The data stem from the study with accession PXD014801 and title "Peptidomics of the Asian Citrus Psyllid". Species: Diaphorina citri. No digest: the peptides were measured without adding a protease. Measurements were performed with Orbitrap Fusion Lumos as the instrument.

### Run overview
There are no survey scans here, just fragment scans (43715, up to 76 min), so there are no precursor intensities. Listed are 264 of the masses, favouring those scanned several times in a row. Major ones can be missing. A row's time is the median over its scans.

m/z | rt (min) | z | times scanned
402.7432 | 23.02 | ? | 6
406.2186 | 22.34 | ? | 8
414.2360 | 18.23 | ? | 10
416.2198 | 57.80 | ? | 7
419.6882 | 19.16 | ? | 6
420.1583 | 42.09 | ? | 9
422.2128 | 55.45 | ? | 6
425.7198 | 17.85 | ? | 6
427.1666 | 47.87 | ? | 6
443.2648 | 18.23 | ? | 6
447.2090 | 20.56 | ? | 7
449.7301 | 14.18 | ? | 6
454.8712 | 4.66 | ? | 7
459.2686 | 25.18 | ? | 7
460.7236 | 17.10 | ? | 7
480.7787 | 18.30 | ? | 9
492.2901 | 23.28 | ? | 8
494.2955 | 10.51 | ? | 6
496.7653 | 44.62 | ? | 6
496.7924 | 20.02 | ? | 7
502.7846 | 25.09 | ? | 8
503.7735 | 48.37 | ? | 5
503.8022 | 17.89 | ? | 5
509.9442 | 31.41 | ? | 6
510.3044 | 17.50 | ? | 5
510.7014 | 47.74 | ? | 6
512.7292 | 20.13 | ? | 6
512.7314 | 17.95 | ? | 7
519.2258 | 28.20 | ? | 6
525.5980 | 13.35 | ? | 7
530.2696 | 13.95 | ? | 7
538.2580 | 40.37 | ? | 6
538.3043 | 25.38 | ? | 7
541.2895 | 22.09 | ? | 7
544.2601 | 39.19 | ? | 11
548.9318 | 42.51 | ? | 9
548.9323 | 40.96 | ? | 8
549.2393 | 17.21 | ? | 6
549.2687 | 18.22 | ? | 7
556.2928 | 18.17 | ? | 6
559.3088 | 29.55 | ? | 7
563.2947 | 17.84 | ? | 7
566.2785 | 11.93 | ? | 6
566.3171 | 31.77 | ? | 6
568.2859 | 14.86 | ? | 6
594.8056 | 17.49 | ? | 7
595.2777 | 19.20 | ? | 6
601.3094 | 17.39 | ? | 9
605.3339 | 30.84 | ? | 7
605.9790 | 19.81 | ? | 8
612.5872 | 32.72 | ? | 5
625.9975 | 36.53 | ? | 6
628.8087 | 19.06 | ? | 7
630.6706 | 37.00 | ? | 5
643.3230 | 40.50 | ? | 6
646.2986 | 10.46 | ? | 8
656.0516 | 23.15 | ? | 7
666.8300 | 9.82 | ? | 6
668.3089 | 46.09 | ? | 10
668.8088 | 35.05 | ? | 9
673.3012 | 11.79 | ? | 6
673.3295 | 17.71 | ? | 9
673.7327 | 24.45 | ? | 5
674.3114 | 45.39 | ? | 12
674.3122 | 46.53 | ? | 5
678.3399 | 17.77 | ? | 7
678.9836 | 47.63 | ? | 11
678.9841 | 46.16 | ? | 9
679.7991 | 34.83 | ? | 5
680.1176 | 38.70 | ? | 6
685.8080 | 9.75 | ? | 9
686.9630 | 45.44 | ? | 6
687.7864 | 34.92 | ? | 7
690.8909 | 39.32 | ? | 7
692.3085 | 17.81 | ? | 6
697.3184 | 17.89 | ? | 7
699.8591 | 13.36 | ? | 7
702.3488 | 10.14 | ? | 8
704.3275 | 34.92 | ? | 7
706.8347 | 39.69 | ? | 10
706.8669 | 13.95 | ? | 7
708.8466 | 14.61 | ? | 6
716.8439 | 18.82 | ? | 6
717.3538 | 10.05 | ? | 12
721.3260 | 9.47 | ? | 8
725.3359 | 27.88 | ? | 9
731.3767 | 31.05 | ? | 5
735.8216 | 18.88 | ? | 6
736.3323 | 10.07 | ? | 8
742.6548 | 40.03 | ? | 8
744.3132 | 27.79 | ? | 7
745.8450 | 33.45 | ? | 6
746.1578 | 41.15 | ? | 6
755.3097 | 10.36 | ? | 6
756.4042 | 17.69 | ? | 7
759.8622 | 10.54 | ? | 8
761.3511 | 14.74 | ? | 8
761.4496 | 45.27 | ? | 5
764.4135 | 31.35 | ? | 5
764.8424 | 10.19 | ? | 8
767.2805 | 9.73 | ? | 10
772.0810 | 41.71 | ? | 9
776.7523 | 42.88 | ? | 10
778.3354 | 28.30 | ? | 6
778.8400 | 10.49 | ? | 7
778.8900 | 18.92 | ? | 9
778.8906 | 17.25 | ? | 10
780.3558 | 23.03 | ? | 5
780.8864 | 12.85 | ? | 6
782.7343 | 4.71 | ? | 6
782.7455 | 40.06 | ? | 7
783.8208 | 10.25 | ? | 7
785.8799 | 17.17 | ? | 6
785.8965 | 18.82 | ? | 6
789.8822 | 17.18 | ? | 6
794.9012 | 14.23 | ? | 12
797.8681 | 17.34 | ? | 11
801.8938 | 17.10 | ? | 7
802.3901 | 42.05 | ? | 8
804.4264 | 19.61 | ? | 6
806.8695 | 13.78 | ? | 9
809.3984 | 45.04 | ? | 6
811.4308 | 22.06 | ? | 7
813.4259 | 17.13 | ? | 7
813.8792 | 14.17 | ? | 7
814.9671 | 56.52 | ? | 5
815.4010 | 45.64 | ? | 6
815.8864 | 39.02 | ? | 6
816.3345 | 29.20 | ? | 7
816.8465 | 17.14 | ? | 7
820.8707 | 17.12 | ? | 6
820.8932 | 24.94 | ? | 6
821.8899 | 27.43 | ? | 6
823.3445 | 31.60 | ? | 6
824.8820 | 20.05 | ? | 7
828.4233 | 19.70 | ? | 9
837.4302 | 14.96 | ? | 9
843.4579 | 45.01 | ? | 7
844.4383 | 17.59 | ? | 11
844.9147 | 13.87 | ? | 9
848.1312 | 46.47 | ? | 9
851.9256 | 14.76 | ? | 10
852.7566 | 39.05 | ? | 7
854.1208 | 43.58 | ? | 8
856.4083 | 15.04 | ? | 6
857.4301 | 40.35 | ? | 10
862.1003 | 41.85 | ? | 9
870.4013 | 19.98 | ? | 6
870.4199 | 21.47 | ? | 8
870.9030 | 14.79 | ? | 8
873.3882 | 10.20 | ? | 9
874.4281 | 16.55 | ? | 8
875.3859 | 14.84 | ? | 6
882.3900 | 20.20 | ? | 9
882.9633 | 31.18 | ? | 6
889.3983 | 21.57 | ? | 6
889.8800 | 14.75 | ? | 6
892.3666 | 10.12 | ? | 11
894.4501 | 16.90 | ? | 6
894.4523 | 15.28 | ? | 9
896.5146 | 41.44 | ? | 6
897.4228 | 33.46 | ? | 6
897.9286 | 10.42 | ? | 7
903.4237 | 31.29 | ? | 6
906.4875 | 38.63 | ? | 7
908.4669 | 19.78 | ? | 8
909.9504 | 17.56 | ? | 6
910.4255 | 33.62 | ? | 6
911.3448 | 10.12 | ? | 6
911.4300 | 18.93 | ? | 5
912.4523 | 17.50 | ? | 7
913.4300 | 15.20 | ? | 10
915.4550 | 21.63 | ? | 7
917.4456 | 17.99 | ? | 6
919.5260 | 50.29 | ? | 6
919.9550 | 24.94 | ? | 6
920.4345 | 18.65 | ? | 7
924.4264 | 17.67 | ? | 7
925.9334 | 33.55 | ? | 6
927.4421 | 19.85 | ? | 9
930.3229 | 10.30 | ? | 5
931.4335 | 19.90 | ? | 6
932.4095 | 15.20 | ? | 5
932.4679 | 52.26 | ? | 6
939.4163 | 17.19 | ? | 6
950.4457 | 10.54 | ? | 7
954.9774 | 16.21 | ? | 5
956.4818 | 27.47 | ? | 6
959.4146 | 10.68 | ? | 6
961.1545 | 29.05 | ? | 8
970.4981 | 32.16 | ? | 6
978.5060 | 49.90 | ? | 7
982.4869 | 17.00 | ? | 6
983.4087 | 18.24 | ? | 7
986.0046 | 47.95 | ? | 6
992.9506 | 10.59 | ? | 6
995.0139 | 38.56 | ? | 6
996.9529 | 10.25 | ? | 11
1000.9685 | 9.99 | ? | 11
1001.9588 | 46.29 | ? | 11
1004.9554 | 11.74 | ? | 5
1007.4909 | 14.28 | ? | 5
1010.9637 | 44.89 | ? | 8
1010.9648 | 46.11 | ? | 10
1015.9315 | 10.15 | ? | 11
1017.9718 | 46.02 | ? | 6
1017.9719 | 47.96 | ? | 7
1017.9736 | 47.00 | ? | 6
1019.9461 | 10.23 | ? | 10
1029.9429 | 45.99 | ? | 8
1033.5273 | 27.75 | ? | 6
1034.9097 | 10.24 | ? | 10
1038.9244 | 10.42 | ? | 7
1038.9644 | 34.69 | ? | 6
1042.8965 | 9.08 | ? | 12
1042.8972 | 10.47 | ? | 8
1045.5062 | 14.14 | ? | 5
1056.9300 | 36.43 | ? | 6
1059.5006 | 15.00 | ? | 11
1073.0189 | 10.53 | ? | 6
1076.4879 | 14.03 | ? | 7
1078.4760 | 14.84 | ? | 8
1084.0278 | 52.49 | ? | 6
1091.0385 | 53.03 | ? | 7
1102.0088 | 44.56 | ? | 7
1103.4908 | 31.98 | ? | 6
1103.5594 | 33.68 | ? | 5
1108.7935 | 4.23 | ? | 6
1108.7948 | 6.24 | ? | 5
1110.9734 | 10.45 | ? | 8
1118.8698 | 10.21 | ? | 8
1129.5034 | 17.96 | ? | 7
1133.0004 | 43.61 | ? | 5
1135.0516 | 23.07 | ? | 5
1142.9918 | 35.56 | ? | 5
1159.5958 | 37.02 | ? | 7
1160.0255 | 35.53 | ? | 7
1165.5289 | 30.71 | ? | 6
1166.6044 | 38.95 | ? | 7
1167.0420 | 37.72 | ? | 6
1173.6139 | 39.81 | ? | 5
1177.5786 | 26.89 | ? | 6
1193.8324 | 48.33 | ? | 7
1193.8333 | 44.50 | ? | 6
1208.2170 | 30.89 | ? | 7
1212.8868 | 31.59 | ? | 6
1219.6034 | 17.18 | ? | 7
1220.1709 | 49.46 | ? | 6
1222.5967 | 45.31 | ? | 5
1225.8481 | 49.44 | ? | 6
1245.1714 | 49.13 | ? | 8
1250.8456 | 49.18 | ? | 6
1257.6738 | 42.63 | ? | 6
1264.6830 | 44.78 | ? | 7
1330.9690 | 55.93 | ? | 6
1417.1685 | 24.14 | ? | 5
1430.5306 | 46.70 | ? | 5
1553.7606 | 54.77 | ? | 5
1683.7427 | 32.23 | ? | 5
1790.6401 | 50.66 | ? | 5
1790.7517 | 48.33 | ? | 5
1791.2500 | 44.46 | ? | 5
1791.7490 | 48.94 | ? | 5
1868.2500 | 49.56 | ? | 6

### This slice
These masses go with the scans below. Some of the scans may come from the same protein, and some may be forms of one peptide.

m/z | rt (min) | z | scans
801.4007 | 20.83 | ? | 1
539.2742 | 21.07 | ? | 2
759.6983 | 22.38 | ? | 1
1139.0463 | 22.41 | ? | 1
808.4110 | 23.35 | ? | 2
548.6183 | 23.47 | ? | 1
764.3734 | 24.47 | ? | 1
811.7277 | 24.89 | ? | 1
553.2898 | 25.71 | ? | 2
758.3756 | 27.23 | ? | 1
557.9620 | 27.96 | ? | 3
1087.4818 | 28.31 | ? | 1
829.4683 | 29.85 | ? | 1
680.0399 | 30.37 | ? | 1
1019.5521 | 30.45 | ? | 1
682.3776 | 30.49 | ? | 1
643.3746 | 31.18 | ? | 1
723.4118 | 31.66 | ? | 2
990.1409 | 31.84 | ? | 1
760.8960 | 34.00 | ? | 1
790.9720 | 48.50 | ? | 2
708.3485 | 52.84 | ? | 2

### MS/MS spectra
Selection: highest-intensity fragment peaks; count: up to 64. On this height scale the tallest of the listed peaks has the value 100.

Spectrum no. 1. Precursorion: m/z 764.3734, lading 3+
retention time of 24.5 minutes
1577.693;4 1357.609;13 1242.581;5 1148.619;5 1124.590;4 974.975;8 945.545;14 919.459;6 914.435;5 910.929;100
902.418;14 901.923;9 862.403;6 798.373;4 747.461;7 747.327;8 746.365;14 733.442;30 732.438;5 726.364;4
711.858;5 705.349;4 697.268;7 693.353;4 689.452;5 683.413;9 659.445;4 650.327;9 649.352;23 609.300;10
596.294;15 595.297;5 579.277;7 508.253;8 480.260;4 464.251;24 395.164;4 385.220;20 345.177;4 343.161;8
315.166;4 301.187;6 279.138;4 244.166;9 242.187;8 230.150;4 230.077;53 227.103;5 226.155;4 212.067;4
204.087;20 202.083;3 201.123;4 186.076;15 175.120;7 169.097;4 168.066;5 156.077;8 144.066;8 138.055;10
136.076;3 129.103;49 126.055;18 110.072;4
Annotated peaks:
m/z 244.166: y2+
m/z 301.187: y3+
m/z 464.251: y4+
m/z 579.277: y5+
m/z 919.459: y8+
m/z 862.403: y15++
m/z 910.929: y16++
m/z 974.975: y17++
m/z 230.077: b2+
m/z 343.161: b3+
m/z 914.435: b16++
m/z 129.103: y1-H2O+
m/z 226.155: y2-H2O+
m/z 902.418: y8-NH3+
m/z 901.923: y16-H2O++
m/z 212.067: b2-H2O+
m/z 202.083: a2+
m/z 315.166: a3+
m/z 136.076: immonium Y
Proposed sequence: DNLKPEGEFEGRPKDDYGPK
Estimated confidence: 90%

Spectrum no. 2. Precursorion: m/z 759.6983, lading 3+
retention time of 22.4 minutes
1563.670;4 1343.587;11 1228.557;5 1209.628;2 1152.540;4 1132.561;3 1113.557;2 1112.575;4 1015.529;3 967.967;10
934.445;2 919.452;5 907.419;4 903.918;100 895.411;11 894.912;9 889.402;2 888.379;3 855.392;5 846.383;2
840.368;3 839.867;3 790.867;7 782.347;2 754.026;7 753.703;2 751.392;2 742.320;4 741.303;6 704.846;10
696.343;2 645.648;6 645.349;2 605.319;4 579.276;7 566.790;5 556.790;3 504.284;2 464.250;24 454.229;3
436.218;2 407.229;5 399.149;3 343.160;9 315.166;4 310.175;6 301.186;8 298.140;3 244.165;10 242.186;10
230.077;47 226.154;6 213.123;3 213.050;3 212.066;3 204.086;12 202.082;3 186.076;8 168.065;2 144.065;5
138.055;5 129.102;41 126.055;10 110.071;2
Annotated peaks:
m/z 244.165: y2+
m/z 301.186: y3+
m/z 464.250: y4+
m/z 579.276: y5+
m/z 919.452: y8+
m/z 566.790: y10++
m/z 704.846: y12++
m/z 790.867: y14++
m/z 855.392: y15++
m/z 903.918: y16++
m/z 967.967: y17++
m/z 645.648: y17+++
m/z 230.077: b2+
m/z 343.160: b3+
m/z 907.419: b16++
m/z 129.102: y1-H2O+
m/z 226.154: y2-H2O+
m/z 846.383: y15-H2O++
m/z 894.912: y16-H2O++
m/z 895.411: y16-NH3++
m/z 212.066: b2-H2O+
m/z 213.050: b2-NH3+
m/z 454.229: b4-NH3+
m/z 202.082: a2+
m/z 315.166: a3+
m/z 754.026: precursor-NH3+++
m/z 242.186: LK internal
m/z 399.149: PEGD internal
Proposed sequence: DNLKPEGDFEGRPKDDYGPK
Estimated confidence: 99%

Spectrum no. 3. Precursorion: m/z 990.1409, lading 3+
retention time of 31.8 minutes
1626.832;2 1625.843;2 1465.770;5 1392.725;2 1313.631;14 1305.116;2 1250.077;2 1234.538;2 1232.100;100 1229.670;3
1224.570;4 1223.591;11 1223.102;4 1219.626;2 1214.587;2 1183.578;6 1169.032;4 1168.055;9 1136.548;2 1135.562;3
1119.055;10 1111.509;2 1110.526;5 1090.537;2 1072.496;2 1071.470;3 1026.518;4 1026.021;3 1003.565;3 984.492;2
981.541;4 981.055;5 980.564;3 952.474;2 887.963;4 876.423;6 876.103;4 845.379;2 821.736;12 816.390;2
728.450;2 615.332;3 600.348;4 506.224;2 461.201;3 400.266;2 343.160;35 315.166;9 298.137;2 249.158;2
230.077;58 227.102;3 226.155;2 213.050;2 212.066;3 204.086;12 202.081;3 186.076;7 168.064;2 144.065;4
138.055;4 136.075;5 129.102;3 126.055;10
Annotated peaks:
m/z 400.266: y3+
m/z 600.348: y5+
m/z 1003.565: y8+
m/z 1229.670: y10+
m/z 615.332: y10++
m/z 1392.725: y11+
m/z 887.963: y14++
m/z 1026.021: y16++
m/z 1090.537: y17++
m/z 1119.055: y18++
m/z 1183.578: y19++
m/z 1232.100: y20++
m/z 1313.631: y21++
m/z 230.077: b2+
m/z 343.160: b3+
m/z 506.224: b4+
m/z 129.102: y1-H2O+
m/z 226.155: y2-H2O+
m/z 1223.102: y20-H2O++
m/z 1223.591: y20-NH3++
m/z 1305.116: y21-NH3++
m/z 212.066: b2-H2O+
m/z 213.050: b2-NH3+
m/z 202.081: a2+
m/z 315.166: a3+
m/z 227.102: PE internal
m/z 136.075: immonium Y
m/z 1026.518: y16++ M+1
Proposed sequence: DNLYPEGEFERPEYPEFQKAERPK
Estimated confidence: 99%

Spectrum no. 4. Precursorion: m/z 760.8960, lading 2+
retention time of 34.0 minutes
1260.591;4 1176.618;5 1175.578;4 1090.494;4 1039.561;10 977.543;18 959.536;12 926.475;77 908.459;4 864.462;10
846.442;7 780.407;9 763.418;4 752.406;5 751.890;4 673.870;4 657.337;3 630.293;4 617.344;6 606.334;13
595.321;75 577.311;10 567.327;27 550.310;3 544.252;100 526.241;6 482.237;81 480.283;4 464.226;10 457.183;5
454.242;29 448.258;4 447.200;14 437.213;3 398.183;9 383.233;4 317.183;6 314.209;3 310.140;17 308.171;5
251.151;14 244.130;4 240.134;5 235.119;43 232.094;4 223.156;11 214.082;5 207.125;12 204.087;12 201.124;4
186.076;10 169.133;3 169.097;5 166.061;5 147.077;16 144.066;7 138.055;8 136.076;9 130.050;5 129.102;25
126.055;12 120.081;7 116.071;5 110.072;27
Annotated peaks:
m/z 147.077: y1+
m/z 310.140: y2+
m/z 447.200: y3+
m/z 544.252: y4+
m/z 657.337: y5+
m/z 926.475: y8+
m/z 1039.561: y9+
m/z 1176.618: y10+
m/z 673.870: y12++
m/z 232.094: b3+
m/z 482.237: b5+
m/z 595.321: b6+
m/z 763.418: b8+
m/z 864.462: b9+
m/z 977.543: b10+
m/z 606.334: b12++
m/z 130.050: y1-NH3+
m/z 526.241: y4-H2O+
m/z 908.459: y8-H2O+
m/z 214.082: b3-H2O+
m/z 464.226: b5-H2O+
m/z 577.311: b6-H2O+
m/z 846.442: b9-H2O+
m/z 959.536: b10-H2O+
m/z 454.242: a5+
m/z 567.327: a6+
m/z 751.890: precursor-H2O++
m/z 169.097: PA internal
m/z 207.125: PH-CO internal
m/z 223.156: LH-CO internal
m/z 235.119: PH internal
m/z 251.151: LH internal
m/z 308.171: GLH internal
m/z 398.183: PHY internal
m/z 480.283: PATIP internal
m/z 617.344: PATIPH internal
m/z 110.072: immonium H
m/z 136.076: immonium Y
Proposed sequence: SSGLHIPATIPHYQ
Estimated confidence: 99%

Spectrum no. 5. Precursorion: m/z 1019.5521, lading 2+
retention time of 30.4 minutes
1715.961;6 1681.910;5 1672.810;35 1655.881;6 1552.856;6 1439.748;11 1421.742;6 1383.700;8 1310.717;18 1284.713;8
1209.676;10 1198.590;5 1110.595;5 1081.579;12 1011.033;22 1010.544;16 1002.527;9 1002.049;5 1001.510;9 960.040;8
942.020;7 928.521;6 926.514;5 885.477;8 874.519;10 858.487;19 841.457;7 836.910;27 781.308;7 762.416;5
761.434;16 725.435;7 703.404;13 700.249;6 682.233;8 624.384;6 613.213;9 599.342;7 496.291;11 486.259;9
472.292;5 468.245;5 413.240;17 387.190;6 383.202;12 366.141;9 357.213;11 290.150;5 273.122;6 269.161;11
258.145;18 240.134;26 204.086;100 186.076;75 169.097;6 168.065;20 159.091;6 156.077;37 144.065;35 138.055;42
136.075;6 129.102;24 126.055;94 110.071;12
Annotated peaks:
m/z 156.077: y1+
m/z 269.161: y2+
m/z 383.202: y3+
m/z 496.291: y4+
m/z 624.384: y5+
m/z 725.435: y6+
m/z 1081.579: y9+
m/z 1209.676: y10+
m/z 1310.717: y11+
m/z 1439.748: y12+
m/z 1552.856: y13+
m/z 1681.910: y14+
m/z 841.457: y14++
m/z 258.145: b3+
m/z 357.213: b4+
m/z 486.259: b5+
m/z 599.342: b6+
m/z 1655.881: b15+
m/z 885.477: b16++
m/z 942.020: b17++
m/z 1421.742: y12-H2O+
m/z 240.134: b3-H2O+
m/z 468.245: b5-H2O+
m/z 1010.544: precursor-H2O++
m/z 1011.033: precursor-NH3++
m/z 110.071: immonium H
Proposed sequence: GSLVELETKNNQTKLNLH
Estimated confidence: 99%

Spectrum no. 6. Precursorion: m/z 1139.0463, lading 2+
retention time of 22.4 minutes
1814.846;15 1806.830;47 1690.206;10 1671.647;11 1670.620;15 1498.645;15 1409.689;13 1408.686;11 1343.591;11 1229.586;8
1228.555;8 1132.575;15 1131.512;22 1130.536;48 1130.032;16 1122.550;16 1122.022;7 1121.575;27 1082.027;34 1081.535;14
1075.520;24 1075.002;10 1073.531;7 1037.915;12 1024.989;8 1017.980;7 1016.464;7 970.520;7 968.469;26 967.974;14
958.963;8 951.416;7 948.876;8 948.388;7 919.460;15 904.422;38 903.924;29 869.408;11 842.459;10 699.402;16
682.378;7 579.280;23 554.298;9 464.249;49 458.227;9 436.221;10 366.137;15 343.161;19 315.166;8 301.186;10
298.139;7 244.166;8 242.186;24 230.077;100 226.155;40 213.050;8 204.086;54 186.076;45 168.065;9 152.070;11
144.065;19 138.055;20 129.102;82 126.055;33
The same neutral mass as scan 2, in a different charge state and at about the same time. Shared peaks include that scan's b3+, y2+, y3+, y4+, y5+, y8+, y16++ and y17++.
Annotated peaks:
m/z 244.166: y2+
m/z 301.186: y3+
m/z 464.249: y4+
m/z 579.280: y5+
m/z 919.460: y8+
m/z 1132.575: y10+
m/z 1408.686: y12+
m/z 1806.830: y16+
m/z 903.924: y16++
m/z 967.974: y17++
m/z 1081.535: y19++
m/z 230.077: b2+
m/z 343.161: b3+
m/z 869.408: b8+
m/z 1016.464: b9+
m/z 129.102: y1-H2O+
m/z 226.155: y2-H2O+
m/z 958.963: y17-H2O++
m/z 213.050: b2-NH3+
m/z 315.166: a3+
m/z 1130.032: precursor-H2O++
m/z 1130.536: precursor-NH3++
m/z 904.422: y16++ M+1
m/z 968.469: y17++ M+1
m/z 1082.027: y19++ M+1
m/z 1409.689: y12+ M+1
Proposed sequence: DNLKPEGDFEGRPKDDYGPK
Estimated confidence: 99%

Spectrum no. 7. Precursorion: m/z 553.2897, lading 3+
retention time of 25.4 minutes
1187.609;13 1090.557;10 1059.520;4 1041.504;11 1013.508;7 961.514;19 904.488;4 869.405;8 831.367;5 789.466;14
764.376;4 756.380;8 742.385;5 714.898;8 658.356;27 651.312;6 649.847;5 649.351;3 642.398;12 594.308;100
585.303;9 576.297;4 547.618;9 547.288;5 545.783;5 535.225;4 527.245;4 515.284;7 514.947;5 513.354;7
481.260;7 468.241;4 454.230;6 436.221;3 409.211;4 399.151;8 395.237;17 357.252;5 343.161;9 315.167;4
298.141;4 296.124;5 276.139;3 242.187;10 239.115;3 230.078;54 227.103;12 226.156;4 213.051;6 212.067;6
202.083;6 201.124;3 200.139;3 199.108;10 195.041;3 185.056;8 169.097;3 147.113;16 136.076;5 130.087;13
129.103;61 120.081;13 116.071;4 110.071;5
Annotated peaks:
m/z 147.113: y1+
m/z 357.252: y3+
m/z 513.354: y4+
m/z 642.398: y5+
m/z 789.466: y6+
m/z 395.237: y6++
m/z 904.488: y7+
m/z 961.514: y8+
m/z 481.260: y8++
m/z 1090.557: y9+
m/z 545.783: y9++
m/z 1187.609: y10+
m/z 594.308: y10++
m/z 658.356: y11++
m/z 714.898: y12++
m/z 514.947: y13+++
m/z 230.078: b2+
m/z 343.161: b3+
m/z 869.405: b8+
m/z 651.312: b11++
m/z 756.380: b13++
m/z 129.103: y1-H2O+
m/z 130.087: y1-NH3+
m/z 242.187: y2-H2O+
m/z 585.303: y10-H2O++
m/z 649.351: y11-H2O++
m/z 649.847: y11-NH3++
m/z 212.067: b2-H2O+
m/z 213.051: b2-NH3+
m/z 454.230: b4-NH3+
m/z 202.083: a2+
m/z 315.167: a3+
m/z 547.288: precursor-H2O+++
m/z 547.618: precursor-NH3+++
m/z 199.108: PE-CO internal
m/z 226.156: KP internal
m/z 227.103: PE internal
m/z 399.151: PEGD internal
m/z 120.081: immonium F
m/z 515.284: y13+++ M+1
Proposed sequence: DNLKPEGDFERPIK
Estimated confidence: 99%

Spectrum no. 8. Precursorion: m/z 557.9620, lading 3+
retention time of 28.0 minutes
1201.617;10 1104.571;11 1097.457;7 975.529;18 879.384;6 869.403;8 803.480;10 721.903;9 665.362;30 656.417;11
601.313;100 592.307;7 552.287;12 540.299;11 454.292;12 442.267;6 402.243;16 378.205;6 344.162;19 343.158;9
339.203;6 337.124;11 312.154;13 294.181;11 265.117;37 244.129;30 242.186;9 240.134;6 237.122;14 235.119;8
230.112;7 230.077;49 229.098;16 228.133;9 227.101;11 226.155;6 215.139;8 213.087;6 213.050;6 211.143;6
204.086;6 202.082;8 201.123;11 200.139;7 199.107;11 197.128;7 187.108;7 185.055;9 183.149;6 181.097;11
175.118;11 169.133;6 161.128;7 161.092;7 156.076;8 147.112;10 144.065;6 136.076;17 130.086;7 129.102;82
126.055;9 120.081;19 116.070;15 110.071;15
Annotated peaks:
m/z 147.112: y1+
m/z 975.529: y8+
m/z 1104.571: y9+
m/z 1201.617: y10+
m/z 601.313: y10++
m/z 665.362: y11++
m/z 721.903: y12++
m/z 230.077: b2+
m/z 343.158: b3+
m/z 129.102: y1-H2O+
m/z 130.086: y1-NH3+
m/z 242.186: y2-H2O+
m/z 592.307: y10-H2O++
m/z 213.050: b2-NH3+
m/z 202.082: a2+
m/z 552.287: precursor-NH3+++
m/z 120.081: immonium F
Proposed sequence: DNLKPEGEFERPIK
Estimated confidence: 90%

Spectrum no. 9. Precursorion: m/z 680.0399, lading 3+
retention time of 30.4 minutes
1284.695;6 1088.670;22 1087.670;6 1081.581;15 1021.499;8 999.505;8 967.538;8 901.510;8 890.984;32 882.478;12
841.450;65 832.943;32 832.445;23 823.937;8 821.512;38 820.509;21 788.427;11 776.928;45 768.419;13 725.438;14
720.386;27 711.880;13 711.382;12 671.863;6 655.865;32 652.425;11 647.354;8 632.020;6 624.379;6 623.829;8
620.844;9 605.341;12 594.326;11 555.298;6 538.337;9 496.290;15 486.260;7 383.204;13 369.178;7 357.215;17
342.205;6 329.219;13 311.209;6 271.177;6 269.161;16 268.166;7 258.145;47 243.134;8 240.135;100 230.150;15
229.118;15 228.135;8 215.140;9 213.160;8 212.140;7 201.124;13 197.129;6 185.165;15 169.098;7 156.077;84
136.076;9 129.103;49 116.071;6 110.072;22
Same neutral mass as scan 5, at another charge and at about the same time. Shared peaks include that scan's y1+, y2+, y3+, y4+, y5+, y6+, y9+ and y14++.
Annotated peaks:
m/z 156.077: y1+
m/z 269.161: y2+
m/z 383.204: y3+
m/z 496.290: y4+
m/z 624.379: y5+
m/z 725.438: y6+
m/z 967.538: y8+
m/z 1081.581: y9+
m/z 605.341: y10++
m/z 655.865: y11++
m/z 720.386: y12++
m/z 776.928: y13++
m/z 841.450: y14++
m/z 890.984: y15++
m/z 594.326: y15+++
m/z 632.020: y16+++
m/z 258.145: b3+
m/z 357.215: b4+
m/z 486.260: b5+
m/z 647.354: y11-NH3++
m/z 711.382: y12-H2O++
m/z 711.880: y12-NH3++
m/z 768.419: y13-NH3++
m/z 832.445: y14-H2O++
m/z 832.943: y14-NH3++
m/z 882.478: y15-NH3++
m/z 240.135: b3-H2O+
m/z 230.150: a3+
m/z 329.219: a4+
m/z 185.165: LV-CO internal
m/z 201.124: SL internal
m/z 213.160: LV internal
m/z 215.140: EL-CO internal
m/z 228.135: LN internal
m/z 229.118: VE internal
m/z 243.134: EL internal
m/z 342.205: LVE internal
m/z 110.072: immonium H
Proposed sequence: GSLVELETKNNQTKLNLH
Estimated confidence: 99%

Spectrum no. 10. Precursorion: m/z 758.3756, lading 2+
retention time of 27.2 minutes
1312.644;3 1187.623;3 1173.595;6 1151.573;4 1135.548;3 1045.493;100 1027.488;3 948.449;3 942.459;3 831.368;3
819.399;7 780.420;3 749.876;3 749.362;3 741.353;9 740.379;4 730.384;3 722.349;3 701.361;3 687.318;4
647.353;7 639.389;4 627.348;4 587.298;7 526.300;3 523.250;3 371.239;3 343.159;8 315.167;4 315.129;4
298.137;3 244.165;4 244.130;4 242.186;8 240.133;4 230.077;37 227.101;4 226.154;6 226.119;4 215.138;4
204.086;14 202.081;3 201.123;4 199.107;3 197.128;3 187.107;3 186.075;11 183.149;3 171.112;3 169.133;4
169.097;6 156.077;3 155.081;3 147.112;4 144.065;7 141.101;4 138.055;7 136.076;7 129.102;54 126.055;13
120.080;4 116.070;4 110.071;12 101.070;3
Annotated peaks:
m/z 215.138: y2+
m/z 371.239: y3+
m/z 647.353: y5+
m/z 819.399: y7+
m/z 948.449: y8+
m/z 1045.493: y9+
m/z 523.250: y9++
m/z 1173.595: y10+
m/z 587.298: y10++
m/z 230.077: b2+
m/z 343.159: b3+
m/z 197.128: y2-H2O+
m/z 1027.488: y9-H2O+
m/z 202.081: a2+
m/z 315.167: a3+
m/z 749.362: precursor-H2O++
m/z 199.107: PE-CO internal
m/z 226.154: KP internal
m/z 227.101: PE internal
m/z 242.186: LK internal
m/z 120.080: immonium F
Proposed sequence: DNLKPEGDFERPV
Estimated confidence: 99%

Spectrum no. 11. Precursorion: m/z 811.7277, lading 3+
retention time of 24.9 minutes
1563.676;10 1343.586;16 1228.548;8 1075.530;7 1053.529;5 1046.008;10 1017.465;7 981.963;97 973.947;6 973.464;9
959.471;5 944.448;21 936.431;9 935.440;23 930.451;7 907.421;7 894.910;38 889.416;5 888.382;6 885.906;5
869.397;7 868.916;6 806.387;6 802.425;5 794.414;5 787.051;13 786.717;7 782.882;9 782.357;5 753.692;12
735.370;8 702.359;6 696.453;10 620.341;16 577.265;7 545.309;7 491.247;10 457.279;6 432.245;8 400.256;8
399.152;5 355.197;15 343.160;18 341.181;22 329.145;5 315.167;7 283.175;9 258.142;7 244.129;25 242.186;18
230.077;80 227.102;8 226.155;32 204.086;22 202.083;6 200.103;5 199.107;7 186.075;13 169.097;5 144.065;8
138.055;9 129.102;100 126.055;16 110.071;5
Against scan 6, this peptide measures about 156.08 Da heavier. The peaks in common include that scan's b2+, b3+ and b8+. Shifted by that mass: that scan's y2+ to 400.256 (y4+ here), y3+ to 457.279 (y5+ here), y4+ to 620.341 (y6+ here), y5+ to 735.370 (y7+ here), y8+ to 1075.530 (y10+ here).
Annotated peaks:
m/z 400.256: y4+
m/z 457.279: y5+
m/z 620.341: y6+
m/z 735.370: y7+
m/z 1075.530: y10+
m/z 782.882: y14++
m/z 868.916: y16++
m/z 981.963: y18++
m/z 1046.008: y19++
m/z 230.077: b2+
m/z 343.160: b3+
m/z 869.397: b8+
m/z 907.421: b16++
m/z 1017.465: b18++
m/z 973.464: y18-NH3++
m/z 202.083: a2+
m/z 315.167: a3+
m/z 283.175: GPK internal
m/z 341.181: PKD internal
m/z 355.197: KPE internal
m/z 399.152: PEGD internal
Proposed sequence: DNLKPEGDFEGRPKDDYGPKVG
Estimated confidence: 90%

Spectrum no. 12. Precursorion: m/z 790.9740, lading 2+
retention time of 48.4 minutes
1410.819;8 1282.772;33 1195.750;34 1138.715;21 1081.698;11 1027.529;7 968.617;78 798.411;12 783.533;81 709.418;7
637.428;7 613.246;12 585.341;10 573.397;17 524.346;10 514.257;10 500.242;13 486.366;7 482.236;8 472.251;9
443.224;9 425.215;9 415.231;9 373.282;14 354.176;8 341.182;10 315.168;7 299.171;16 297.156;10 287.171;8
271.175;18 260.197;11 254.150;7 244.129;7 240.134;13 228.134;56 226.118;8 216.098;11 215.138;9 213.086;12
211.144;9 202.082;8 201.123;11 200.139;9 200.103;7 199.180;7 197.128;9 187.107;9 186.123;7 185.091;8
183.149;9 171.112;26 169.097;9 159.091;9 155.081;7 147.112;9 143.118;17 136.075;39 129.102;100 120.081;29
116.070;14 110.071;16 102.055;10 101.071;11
Annotated peaks:
m/z 147.112: y1+
m/z 260.197: y2+
m/z 373.282: y3+
m/z 486.366: y4+
m/z 573.397: y5+
m/z 783.533: y7+
m/z 968.617: y9+
m/z 1081.698: y10+
m/z 1138.715: y11+
m/z 1195.750: y12+
m/z 1282.772: y13+
m/z 1410.819: y15+
m/z 171.112: b2+
m/z 228.134: b3+
m/z 299.171: b4+
m/z 443.224: b6+
m/z 500.242: b7+
m/z 798.411: b10+
m/z 129.102: y1-H2O+
m/z 425.215: b6-H2O+
m/z 482.236: b7-H2O+
m/z 143.118: a2+
m/z 200.139: a3+
m/z 271.175: a4+
m/z 415.231: a6+
m/z 472.251: a7+
m/z 183.149: PL-CO internal
m/z 200.103: AGA internal
m/z 201.123: LS internal
m/z 202.082: SGG internal
m/z 211.144: PL internal
m/z 216.098: GAS internal
m/z 226.118: QP internal
m/z 315.168: SGGI internal
m/z 524.346: PLSLL internal
m/z 637.428: PLSLLL internal
m/z 101.071: immonium Q
Proposed sequence: VAGASGGIGQPLSLLLK
Estimated confidence: 99%

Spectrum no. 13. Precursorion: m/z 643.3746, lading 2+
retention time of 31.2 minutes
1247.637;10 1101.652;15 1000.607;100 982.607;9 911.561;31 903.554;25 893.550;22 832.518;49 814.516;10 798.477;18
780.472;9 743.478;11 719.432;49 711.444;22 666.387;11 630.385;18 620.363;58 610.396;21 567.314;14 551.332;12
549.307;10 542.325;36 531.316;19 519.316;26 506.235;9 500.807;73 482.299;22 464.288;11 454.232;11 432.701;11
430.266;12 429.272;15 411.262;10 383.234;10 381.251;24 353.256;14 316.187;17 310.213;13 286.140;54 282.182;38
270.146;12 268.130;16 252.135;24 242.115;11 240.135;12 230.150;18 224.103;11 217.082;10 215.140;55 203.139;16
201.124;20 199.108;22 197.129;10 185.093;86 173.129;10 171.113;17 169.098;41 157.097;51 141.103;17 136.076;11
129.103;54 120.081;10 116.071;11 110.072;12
Annotated peaks:
m/z 203.139: y2+
m/z 519.316: y5+
m/z 620.363: y6+
m/z 719.432: y7+
m/z 832.518: y8+
m/z 903.554: y9+
m/z 1000.607: y10+
m/z 500.807: y10++
m/z 1101.652: y11+
m/z 551.332: y11++
m/z 185.093: b2+
m/z 286.140: b3+
m/z 454.232: b5+
m/z 567.314: b6+
m/z 666.387: b7+
m/z 542.325: y11-H2O++
m/z 268.130: b3-H2O+
m/z 549.307: b6-H2O+
m/z 157.097: a2+
m/z 141.103: PA-CO internal
m/z 169.098: PA internal
m/z 171.113: PT-CO internal
m/z 173.129: VT-CO internal
m/z 199.108: PT internal
m/z 201.124: VT internal
m/z 230.150: TK internal
m/z 252.135: TPA-H2O internal
m/z 270.146: TPA internal
m/z 282.182: PAL internal
m/z 381.251: PALV internal
m/z 430.266: VTKT internal
m/z 482.299: PALVT internal
m/z 610.396: PALVTK internal
Proposed sequence: SPTPALVTKTSLA
Estimated confidence: 99%

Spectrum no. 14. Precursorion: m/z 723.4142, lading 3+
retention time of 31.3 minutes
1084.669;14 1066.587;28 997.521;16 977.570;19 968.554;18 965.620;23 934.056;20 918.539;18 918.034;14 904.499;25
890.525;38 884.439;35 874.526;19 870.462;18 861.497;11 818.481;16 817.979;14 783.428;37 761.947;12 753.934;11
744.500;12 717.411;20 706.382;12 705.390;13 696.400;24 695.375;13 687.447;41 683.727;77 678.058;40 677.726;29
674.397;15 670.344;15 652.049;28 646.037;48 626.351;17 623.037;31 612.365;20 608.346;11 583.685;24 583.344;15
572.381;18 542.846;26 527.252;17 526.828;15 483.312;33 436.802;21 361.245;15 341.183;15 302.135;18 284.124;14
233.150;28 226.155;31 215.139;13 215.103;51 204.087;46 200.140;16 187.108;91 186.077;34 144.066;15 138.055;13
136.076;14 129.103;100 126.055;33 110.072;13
Annotated peaks:
m/z 233.150: y2+
m/z 361.245: y3+
m/z 744.500: y7+
m/z 436.802: y8++
m/z 1084.669: y10+
m/z 542.846: y10++
m/z 934.056: y17++
m/z 623.037: y17+++
m/z 977.570: y18++
m/z 652.049: y18+++
m/z 215.103: b2+
m/z 302.135: b3+
m/z 626.351: b6+
m/z 884.439: b8+
m/z 997.521: b9+
m/z 904.499: b17++
m/z 968.554: b18++
m/z 215.139: y2-H2O+
m/z 284.124: b3-H2O+
m/z 608.346: b6-H2O+
m/z 187.108: a2+
m/z 717.411: precursor-H2O+++
m/z 341.183: PDK internal
Proposed sequence: DVSPKVEELSPDKKALAKLT
Estimated confidence: 99%

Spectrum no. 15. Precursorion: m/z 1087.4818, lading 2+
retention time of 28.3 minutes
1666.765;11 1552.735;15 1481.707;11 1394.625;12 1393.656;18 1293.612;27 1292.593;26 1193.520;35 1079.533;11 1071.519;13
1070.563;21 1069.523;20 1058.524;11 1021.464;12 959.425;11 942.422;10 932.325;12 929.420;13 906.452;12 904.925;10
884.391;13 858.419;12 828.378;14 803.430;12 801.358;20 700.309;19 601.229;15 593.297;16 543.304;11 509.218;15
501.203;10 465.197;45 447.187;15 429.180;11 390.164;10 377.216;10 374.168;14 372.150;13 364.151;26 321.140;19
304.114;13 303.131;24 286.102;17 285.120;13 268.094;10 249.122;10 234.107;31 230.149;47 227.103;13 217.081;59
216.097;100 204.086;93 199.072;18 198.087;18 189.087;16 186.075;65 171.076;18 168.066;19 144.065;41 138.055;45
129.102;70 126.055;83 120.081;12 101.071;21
Annotated peaks:
m/z 234.107: y2+
m/z 321.140: y3+
m/z 509.218: y5+
m/z 217.081: b2+
m/z 364.151: b3+
m/z 465.197: b4+
m/z 593.297: b5+
m/z 803.430: b7+
m/z 906.452: b8+
m/z 1021.464: b9+
m/z 1193.520: b11+
m/z 1292.593: b12+
m/z 1393.656: b13+
m/z 216.097: y2-H2O+
m/z 303.131: y3-H2O+
m/z 304.114: y3-NH3+
m/z 390.164: y4-H2O+
m/z 199.072: b2-H2O+
m/z 447.187: b4-H2O+
m/z 189.087: a2+
m/z 374.168: TSAN internal
m/z 377.216: FTK internal
m/z 429.180: PLCD internal
m/z 601.229: PLCDGD internal
m/z 101.071: immonium Q
m/z 120.081: immonium F
Proposed sequence: SEFTKPLCDGDVTSANTSSQS
Estimated confidence: 99%

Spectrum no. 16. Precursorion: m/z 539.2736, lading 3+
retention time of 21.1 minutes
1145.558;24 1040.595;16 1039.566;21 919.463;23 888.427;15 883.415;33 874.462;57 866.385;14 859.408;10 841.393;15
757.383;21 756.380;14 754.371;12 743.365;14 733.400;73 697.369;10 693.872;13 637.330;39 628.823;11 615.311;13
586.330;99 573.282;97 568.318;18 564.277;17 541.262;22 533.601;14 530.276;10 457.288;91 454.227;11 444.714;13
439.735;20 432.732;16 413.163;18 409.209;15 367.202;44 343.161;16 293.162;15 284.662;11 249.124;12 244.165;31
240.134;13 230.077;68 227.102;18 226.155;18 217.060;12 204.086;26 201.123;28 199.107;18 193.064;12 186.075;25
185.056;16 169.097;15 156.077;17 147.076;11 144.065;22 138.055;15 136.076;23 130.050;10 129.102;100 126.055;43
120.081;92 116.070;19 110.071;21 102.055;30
Relative to scan 1, this peptide measures about 675.30 Da lighter. The peaks in common include that scan's b2+, b3+ and y2+. Shifted by that mass, divided by the ion's charge: scan 1's y16++ to 573.282 (y10++ here), y17++ to 637.330 (y11++ here).
Annotated peaks:
m/z 244.165: y2+
m/z 457.288: y4+
m/z 586.330: y5+
m/z 733.400: y6+
m/z 367.202: y6++
m/z 919.463: y8+
m/z 1145.558: y10+
m/z 573.282: y10++
m/z 637.330: y11++
m/z 693.872: y12++
m/z 230.077: b2+
m/z 343.161: b3+
m/z 754.371: b7+
m/z 883.415: b8+
m/z 129.102: y1-H2O+
m/z 226.155: y2-H2O+
m/z 564.277: y10-H2O++
m/z 454.227: b4-NH3+
m/z 866.385: b8-NH3+
m/z 533.601: precursor-NH3+++
m/z 199.107: PE-CO internal
m/z 227.102: PE internal
m/z 413.163: PEGE internal
m/z 102.055: immonium E
m/z 120.081: immonium F
Proposed sequence: DNLKPEGEFEGRPK
Estimated confidence: 99%

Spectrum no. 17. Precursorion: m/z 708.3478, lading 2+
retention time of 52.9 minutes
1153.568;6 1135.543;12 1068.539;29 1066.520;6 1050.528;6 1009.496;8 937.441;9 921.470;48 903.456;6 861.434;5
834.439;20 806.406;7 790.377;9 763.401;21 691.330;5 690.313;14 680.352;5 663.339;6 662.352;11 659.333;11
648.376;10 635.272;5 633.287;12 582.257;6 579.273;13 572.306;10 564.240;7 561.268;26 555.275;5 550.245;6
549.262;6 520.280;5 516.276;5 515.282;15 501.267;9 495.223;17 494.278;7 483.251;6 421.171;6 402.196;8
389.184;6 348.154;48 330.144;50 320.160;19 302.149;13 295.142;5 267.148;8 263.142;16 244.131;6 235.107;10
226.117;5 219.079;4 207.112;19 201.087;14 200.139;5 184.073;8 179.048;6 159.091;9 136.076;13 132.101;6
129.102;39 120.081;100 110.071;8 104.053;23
Annotated peaks:
m/z 132.101: y1+
m/z 263.142: y2+
m/z 520.280: y5+
m/z 648.376: y6+
m/z 763.401: y7+
m/z 834.439: y8+
m/z 921.470: y9+
m/z 1068.539: y10+
m/z 201.087: b2+
m/z 348.154: b3+
m/z 495.223: b4+
m/z 582.257: b5+
m/z 1009.496: b9+
m/z 1066.520: b10+
m/z 389.184: y4-H2O+
m/z 903.456: y9-H2O+
m/z 1050.528: y10-H2O+
m/z 330.144: b3-H2O+
m/z 564.240: b5-H2O+
m/z 1135.543: b11-H2O+
m/z 320.160: a3+
m/z 207.112: SF-CO internal
m/z 219.079: SM internal
m/z 235.107: SF internal
m/z 244.131: DK internal
m/z 267.148: FF-CO internal
m/z 295.142: FF internal
m/z 402.196: SADK internal
m/z 421.171: FSAD internal
m/z 104.053: immonium M
m/z 120.081: immonium F
Proposed sequence: (+42.01)-ASFFSADKIGSML
Estimated confidence: 99%

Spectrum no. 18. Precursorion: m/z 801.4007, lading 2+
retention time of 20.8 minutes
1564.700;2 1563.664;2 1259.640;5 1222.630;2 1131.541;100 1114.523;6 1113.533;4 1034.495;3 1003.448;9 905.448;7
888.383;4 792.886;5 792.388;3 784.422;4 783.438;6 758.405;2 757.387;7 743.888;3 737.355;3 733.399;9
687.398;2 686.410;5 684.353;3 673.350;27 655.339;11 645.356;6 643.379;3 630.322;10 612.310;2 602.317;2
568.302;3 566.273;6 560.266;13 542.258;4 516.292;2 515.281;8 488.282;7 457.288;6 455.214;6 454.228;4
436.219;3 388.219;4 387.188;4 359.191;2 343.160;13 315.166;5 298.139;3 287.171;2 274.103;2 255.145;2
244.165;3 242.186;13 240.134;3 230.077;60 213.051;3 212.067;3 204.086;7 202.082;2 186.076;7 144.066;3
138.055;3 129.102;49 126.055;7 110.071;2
Compared with scan 2, this peptide measures about 675.29 Da lighter. The peaks in common include that scan's b2+, b3+ and y2+. Moved by the same mass, divided by the ion's charge: scan 2's y16++ to 566.273 (y10++ here), y17++ to 630.322 (y11++ here).
Annotated peaks:
m/z 244.165: y2+
m/z 457.288: y4+
m/z 733.399: y6+
m/z 905.448: y8+
m/z 1034.495: y9+
m/z 1131.541: y10+
m/z 566.273: y10++
m/z 1259.640: y11+
m/z 630.322: y11++
m/z 743.888: y13++
m/z 230.077: b2+
m/z 343.160: b3+
m/z 568.302: b5+
m/z 129.102: y1-H2O+
m/z 1113.533: y10-H2O+
m/z 1114.523: y10-NH3+
m/z 212.067: b2-H2O+
m/z 213.051: b2-NH3+
m/z 454.228: b4-NH3+
m/z 202.082: a2+
m/z 315.166: a3+
m/z 792.388: precursor-H2O++
m/z 792.886: precursor-NH3++
m/z 242.186: LK internal
Proposed sequence: DNLKPEGDFEGRPK
Estimated confidence: 99%

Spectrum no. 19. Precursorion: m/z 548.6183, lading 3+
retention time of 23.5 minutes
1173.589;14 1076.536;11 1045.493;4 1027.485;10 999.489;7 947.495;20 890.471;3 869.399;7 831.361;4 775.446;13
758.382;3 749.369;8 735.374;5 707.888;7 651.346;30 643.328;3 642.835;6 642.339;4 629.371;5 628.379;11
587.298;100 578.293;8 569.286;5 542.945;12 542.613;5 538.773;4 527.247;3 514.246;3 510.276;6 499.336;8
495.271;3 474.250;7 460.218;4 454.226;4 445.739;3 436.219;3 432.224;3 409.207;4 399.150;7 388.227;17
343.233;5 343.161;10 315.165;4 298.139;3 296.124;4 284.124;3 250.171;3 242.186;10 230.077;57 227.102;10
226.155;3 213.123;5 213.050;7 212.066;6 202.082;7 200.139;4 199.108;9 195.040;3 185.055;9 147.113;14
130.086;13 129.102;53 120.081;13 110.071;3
Compared with scan 10, the neutral mass is about 128.10 Da heavier. Shared peaks include scan 10's b2+ and b3+. Shifted by that mass: scan 10's y2+ to 343.233 (y3+ here), y3+ to 499.336 (y4+ here), y5+ to 775.446 (y6+ here), y7+ to 947.495 (y8+ here), y8+ to 1076.536 (y9+ here).
Annotated peaks:
m/z 147.113: y1+
m/z 343.233: y3+
m/z 499.336: y4+
m/z 250.171: y4++
m/z 628.379: y5+
m/z 775.446: y6+
m/z 388.227: y6++
m/z 890.471: y7+
m/z 445.739: y7++
m/z 947.495: y8+
m/z 474.250: y8++
m/z 1076.536: y9+
m/z 538.773: y9++
m/z 1173.589: y10+
m/z 587.298: y10++
m/z 651.346: y11++
m/z 707.888: y12++
m/z 510.276: y13+++
m/z 230.077: b2+
m/z 343.161: b3+
m/z 869.399: b8+
m/z 749.369: b13++
m/z 129.102: y1-H2O+
m/z 130.086: y1-NH3+
m/z 578.293: y10-H2O++
m/z 642.339: y11-H2O++
m/z 642.835: y11-NH3++
m/z 212.066: b2-H2O+
m/z 213.050: b2-NH3+
m/z 454.226: b4-NH3+
m/z 202.082: a2+
m/z 315.165: a3+
m/z 542.613: precursor-H2O+++
m/z 542.945: precursor-NH3+++
m/z 199.108: PE-CO internal
m/z 226.155: KP internal
m/z 227.102: PE internal
m/z 242.186: LK internal
m/z 284.124: PEG internal
m/z 399.150: PEGD internal
m/z 120.081: immonium F
Proposed sequence: DNLKPEGDFERPVK
Estimated confidence: 99%

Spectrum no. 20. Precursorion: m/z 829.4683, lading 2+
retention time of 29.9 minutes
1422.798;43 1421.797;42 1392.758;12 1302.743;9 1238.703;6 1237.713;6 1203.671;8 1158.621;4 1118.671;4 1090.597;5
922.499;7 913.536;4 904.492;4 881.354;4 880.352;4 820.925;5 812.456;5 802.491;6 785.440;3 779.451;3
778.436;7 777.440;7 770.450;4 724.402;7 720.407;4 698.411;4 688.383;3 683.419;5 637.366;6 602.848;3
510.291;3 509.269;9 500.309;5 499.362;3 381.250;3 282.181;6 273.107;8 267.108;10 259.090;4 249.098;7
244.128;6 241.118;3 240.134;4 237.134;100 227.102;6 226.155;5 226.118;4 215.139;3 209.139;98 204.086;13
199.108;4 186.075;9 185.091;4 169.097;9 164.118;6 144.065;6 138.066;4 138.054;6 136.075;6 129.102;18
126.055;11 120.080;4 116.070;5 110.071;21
Annotated peaks:
m/z 500.309: y5+
m/z 698.411: y7+
m/z 785.440: y8+
m/z 913.536: y9+
m/z 1237.713: y13+
m/z 1421.797: y15+
m/z 237.134: b2+
m/z 1158.621: b12+
m/z 720.407: b15++
m/z 209.139: a2+
m/z 169.097: PA internal
m/z 185.091: PS internal
m/z 199.108: PT internal
m/z 226.118: PAG internal
m/z 282.181: PAL internal
m/z 381.250: PALV internal
m/z 509.269: PSPAGV internal
m/z 110.071: immonium H
m/z 1422.798: y15+ M+1
Proposed sequence: HVPSPAGVKSPTPALVT
Estimated confidence: 90%

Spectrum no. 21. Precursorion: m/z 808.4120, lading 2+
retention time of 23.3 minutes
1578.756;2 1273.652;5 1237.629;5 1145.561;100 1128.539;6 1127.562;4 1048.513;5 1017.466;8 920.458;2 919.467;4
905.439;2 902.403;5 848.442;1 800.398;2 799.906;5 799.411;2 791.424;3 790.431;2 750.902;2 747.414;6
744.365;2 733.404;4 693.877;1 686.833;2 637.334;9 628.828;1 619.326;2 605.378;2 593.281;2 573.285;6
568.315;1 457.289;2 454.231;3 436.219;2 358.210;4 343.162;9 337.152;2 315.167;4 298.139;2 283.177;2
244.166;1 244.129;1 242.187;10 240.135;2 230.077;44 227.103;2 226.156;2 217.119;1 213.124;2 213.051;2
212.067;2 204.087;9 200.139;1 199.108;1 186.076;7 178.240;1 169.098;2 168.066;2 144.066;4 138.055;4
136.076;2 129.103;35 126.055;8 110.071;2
The same neutral mass as scan 16, in a different charge state, but 2 min later. Shared peaks include that scan's y2+, y4+, y6+, y8+, y10+, y10++, y11++ and y12++.
Annotated peaks:
m/z 244.166: y2+
m/z 457.289: y4+
m/z 733.404: y6+
m/z 919.467: y8+
m/z 1048.513: y9+
m/z 1145.561: y10+
m/z 573.285: y10++
m/z 1273.652: y11+
m/z 637.334: y11++
m/z 693.877: y12++
m/z 750.902: y13++
m/z 230.077: b2+
m/z 343.162: b3+
m/z 568.315: b5+
m/z 686.833: b12++
m/z 129.103: y1-H2O+
m/z 226.156: y2-H2O+
m/z 1127.562: y10-H2O+
m/z 1128.539: y10-NH3+
m/z 628.828: y11-NH3++
m/z 212.067: b2-H2O+
m/z 213.051: b2-NH3+
m/z 454.231: b4-NH3+
m/z 315.167: a3+
m/z 799.411: precursor-H2O++
m/z 799.906: precursor-NH3++
m/z 199.108: PE-CO internal
m/z 227.103: PE internal
m/z 242.187: LK internal
Proposed sequence: DNLKPEGEFEGRPK
Estimated confidence: 99%

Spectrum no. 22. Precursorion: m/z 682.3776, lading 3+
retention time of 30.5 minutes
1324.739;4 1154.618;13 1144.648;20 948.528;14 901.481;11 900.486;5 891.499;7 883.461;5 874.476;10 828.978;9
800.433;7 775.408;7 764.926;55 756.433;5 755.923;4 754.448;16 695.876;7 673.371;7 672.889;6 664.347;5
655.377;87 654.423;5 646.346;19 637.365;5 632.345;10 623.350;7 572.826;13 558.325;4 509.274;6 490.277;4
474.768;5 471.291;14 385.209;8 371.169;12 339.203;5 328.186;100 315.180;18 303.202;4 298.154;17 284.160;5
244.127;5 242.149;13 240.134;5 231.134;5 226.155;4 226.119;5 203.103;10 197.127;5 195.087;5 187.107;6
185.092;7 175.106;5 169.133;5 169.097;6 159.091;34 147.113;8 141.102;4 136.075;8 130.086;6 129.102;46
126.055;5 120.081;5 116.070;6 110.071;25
Annotated peaks:
m/z 147.113: y1+
m/z 303.202: y3+
m/z 471.291: y5+
m/z 558.325: y6+
m/z 655.377: y7+
m/z 754.448: y8+
m/z 891.499: y9+
m/z 948.528: y10+
m/z 474.768: y10++
m/z 1144.648: y12+
m/z 572.826: y12++
m/z 623.350: y13++
m/z 672.889: y14++
m/z 764.926: y16++
m/z 828.978: y17++
m/z 203.103: b2+
m/z 800.433: b7+
m/z 901.481: b8+
m/z 1154.618: b11+
m/z 646.346: b12++
m/z 695.876: b13++
m/z 900.486: b18++
m/z 129.102: y1-H2O+
m/z 130.086: y1-NH3+
m/z 637.365: y7-H2O+
m/z 874.476: y9-NH3+
m/z 755.923: y16-H2O++
m/z 185.092: b2-H2O+
m/z 371.169: b3-H2O+
m/z 883.461: b8-H2O+
m/z 175.106: a2+
m/z 141.102: PA-CO internal
m/z 169.097: PA internal
m/z 169.133: PV-CO internal
m/z 187.107: SV internal
m/z 195.087: GH internal
m/z 197.127: PV internal
m/z 226.119: PAG internal
m/z 226.155: KP internal
m/z 284.160: PSV internal
m/z 315.180: WK internal
m/z 385.209: PSVT internal
m/z 490.277: PVGHV internal
m/z 509.274: PSPAGV internal
m/z 110.071: immonium H
m/z 159.091: immonium W
Proposed sequence: TTWKPSVTPVGHVPSPAGVK
Estimated confidence: 99%

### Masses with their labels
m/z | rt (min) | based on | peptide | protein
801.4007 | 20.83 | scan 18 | DNLKPEGDFEGRPK | Titin homolog (A0A3Q0J3N5)
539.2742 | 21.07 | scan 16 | DNLKPEGEFEGRPK | Titin homolog (A0A3Q0J3N5)
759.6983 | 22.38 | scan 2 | DNLKPEGDFEGRPKDDYGPK | Titin homolog (A0A3Q0J3N5)
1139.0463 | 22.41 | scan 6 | DNLKPEGDFEGRPKDDYGPK | Titin homolog (A0A3Q0J3N5)
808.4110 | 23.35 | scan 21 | DNLKPEGEFEGRPK | Titin homolog (A0A3Q0J3N5)
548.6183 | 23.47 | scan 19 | DNLKPEGDFERPVK | Titin homolog (A0A3Q0J3N5)
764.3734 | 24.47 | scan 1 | DNLKPEGEFEGRPKDDYGPK | Titin homolog (A0A3Q0J3N5)
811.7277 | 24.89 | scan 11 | DNLKPEGDFEGRPKDDYGPKVG | Titin homolog (A0A3Q0J3N5)
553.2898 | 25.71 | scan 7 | DNLKPEGDFERPIK | Titin homolog (A0A3Q0J3N5)
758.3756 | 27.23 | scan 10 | DNLKPEGDFERPV | Titin homolog (A0A3Q0J3N5)
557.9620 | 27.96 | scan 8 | DNLKPEGEFERPIK | Titin homolog (A0A3Q0J3N5)
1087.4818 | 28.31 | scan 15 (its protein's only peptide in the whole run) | SEFTKPLCDGDVTSANTSSQS | Serine/threonine-protein phosphatase 2A activator (A0A3Q0JF92) (rests on one peptide)
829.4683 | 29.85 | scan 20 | HVPSPAGVKSPTPALVT | PDZ and LIM domain protein Zasp-like (A0A3Q0J5H7)
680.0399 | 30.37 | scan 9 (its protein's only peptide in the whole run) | GSLVELETKNNQTKLNLH | Dihydropteridine reductase (A0A3Q0IR64) (rests on one peptide)
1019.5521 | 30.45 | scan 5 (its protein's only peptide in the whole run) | GSLVELETKNNQTKLNLH | Dihydropteridine reductase (A0A3Q0IR64) (rests on one peptide)
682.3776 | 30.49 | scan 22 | TTWKPSVTPVGHVPSPAGVK | PDZ and LIM domain protein Zasp-like (A0A3Q0J5H7)
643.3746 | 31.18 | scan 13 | SPTPALVTKTSLA | PDZ and LIM domain protein Zasp-like (A0A3Q0J5H7)
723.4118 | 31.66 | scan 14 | DVSPKVEELSPDKKALAKLT | PDZ and LIM domain protein Zasp-like (A0A3Q0J5H7)
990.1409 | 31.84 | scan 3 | DNLYPEGEFERPEYPEFQKAERPK | Titin homolog (A0A3Q0J3N5)
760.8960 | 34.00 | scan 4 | SSGLHIPATIPHYQ | PDZ and LIM domain protein Zasp-like (A0A3Q0J5H7)
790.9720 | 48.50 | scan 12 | VAGASGGIGQPLSLLLK | Malate dehydrogenase, mitochondrial (A0A3Q0IXQ7)
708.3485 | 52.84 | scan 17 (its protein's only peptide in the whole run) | (+42.01)-ASFFSADKIGSML | Calcium channel flower (A0A3Q0IM85) (rests on one peptide)

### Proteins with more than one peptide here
- Scans 1, 2, 3, 6, 7, 8, 10, 11, 16, 18, 19 and 21: 10 peptides of Titin homolog (LOC103514197, A0A3Q0J3N5). These scans cover residues 209-222, 269-292, 298-311, 327-346, 416-437 and 957-970 of its 4184 residues.
- Scans 4, 13, 14, 20 and 22: 5 peptides of PDZ and LIM domain protein Zasp-like (LOC103515161, A0A3Q0J5H7). These scans cover residues 18-50, 211-230 and 593-606 of its 1052 residues.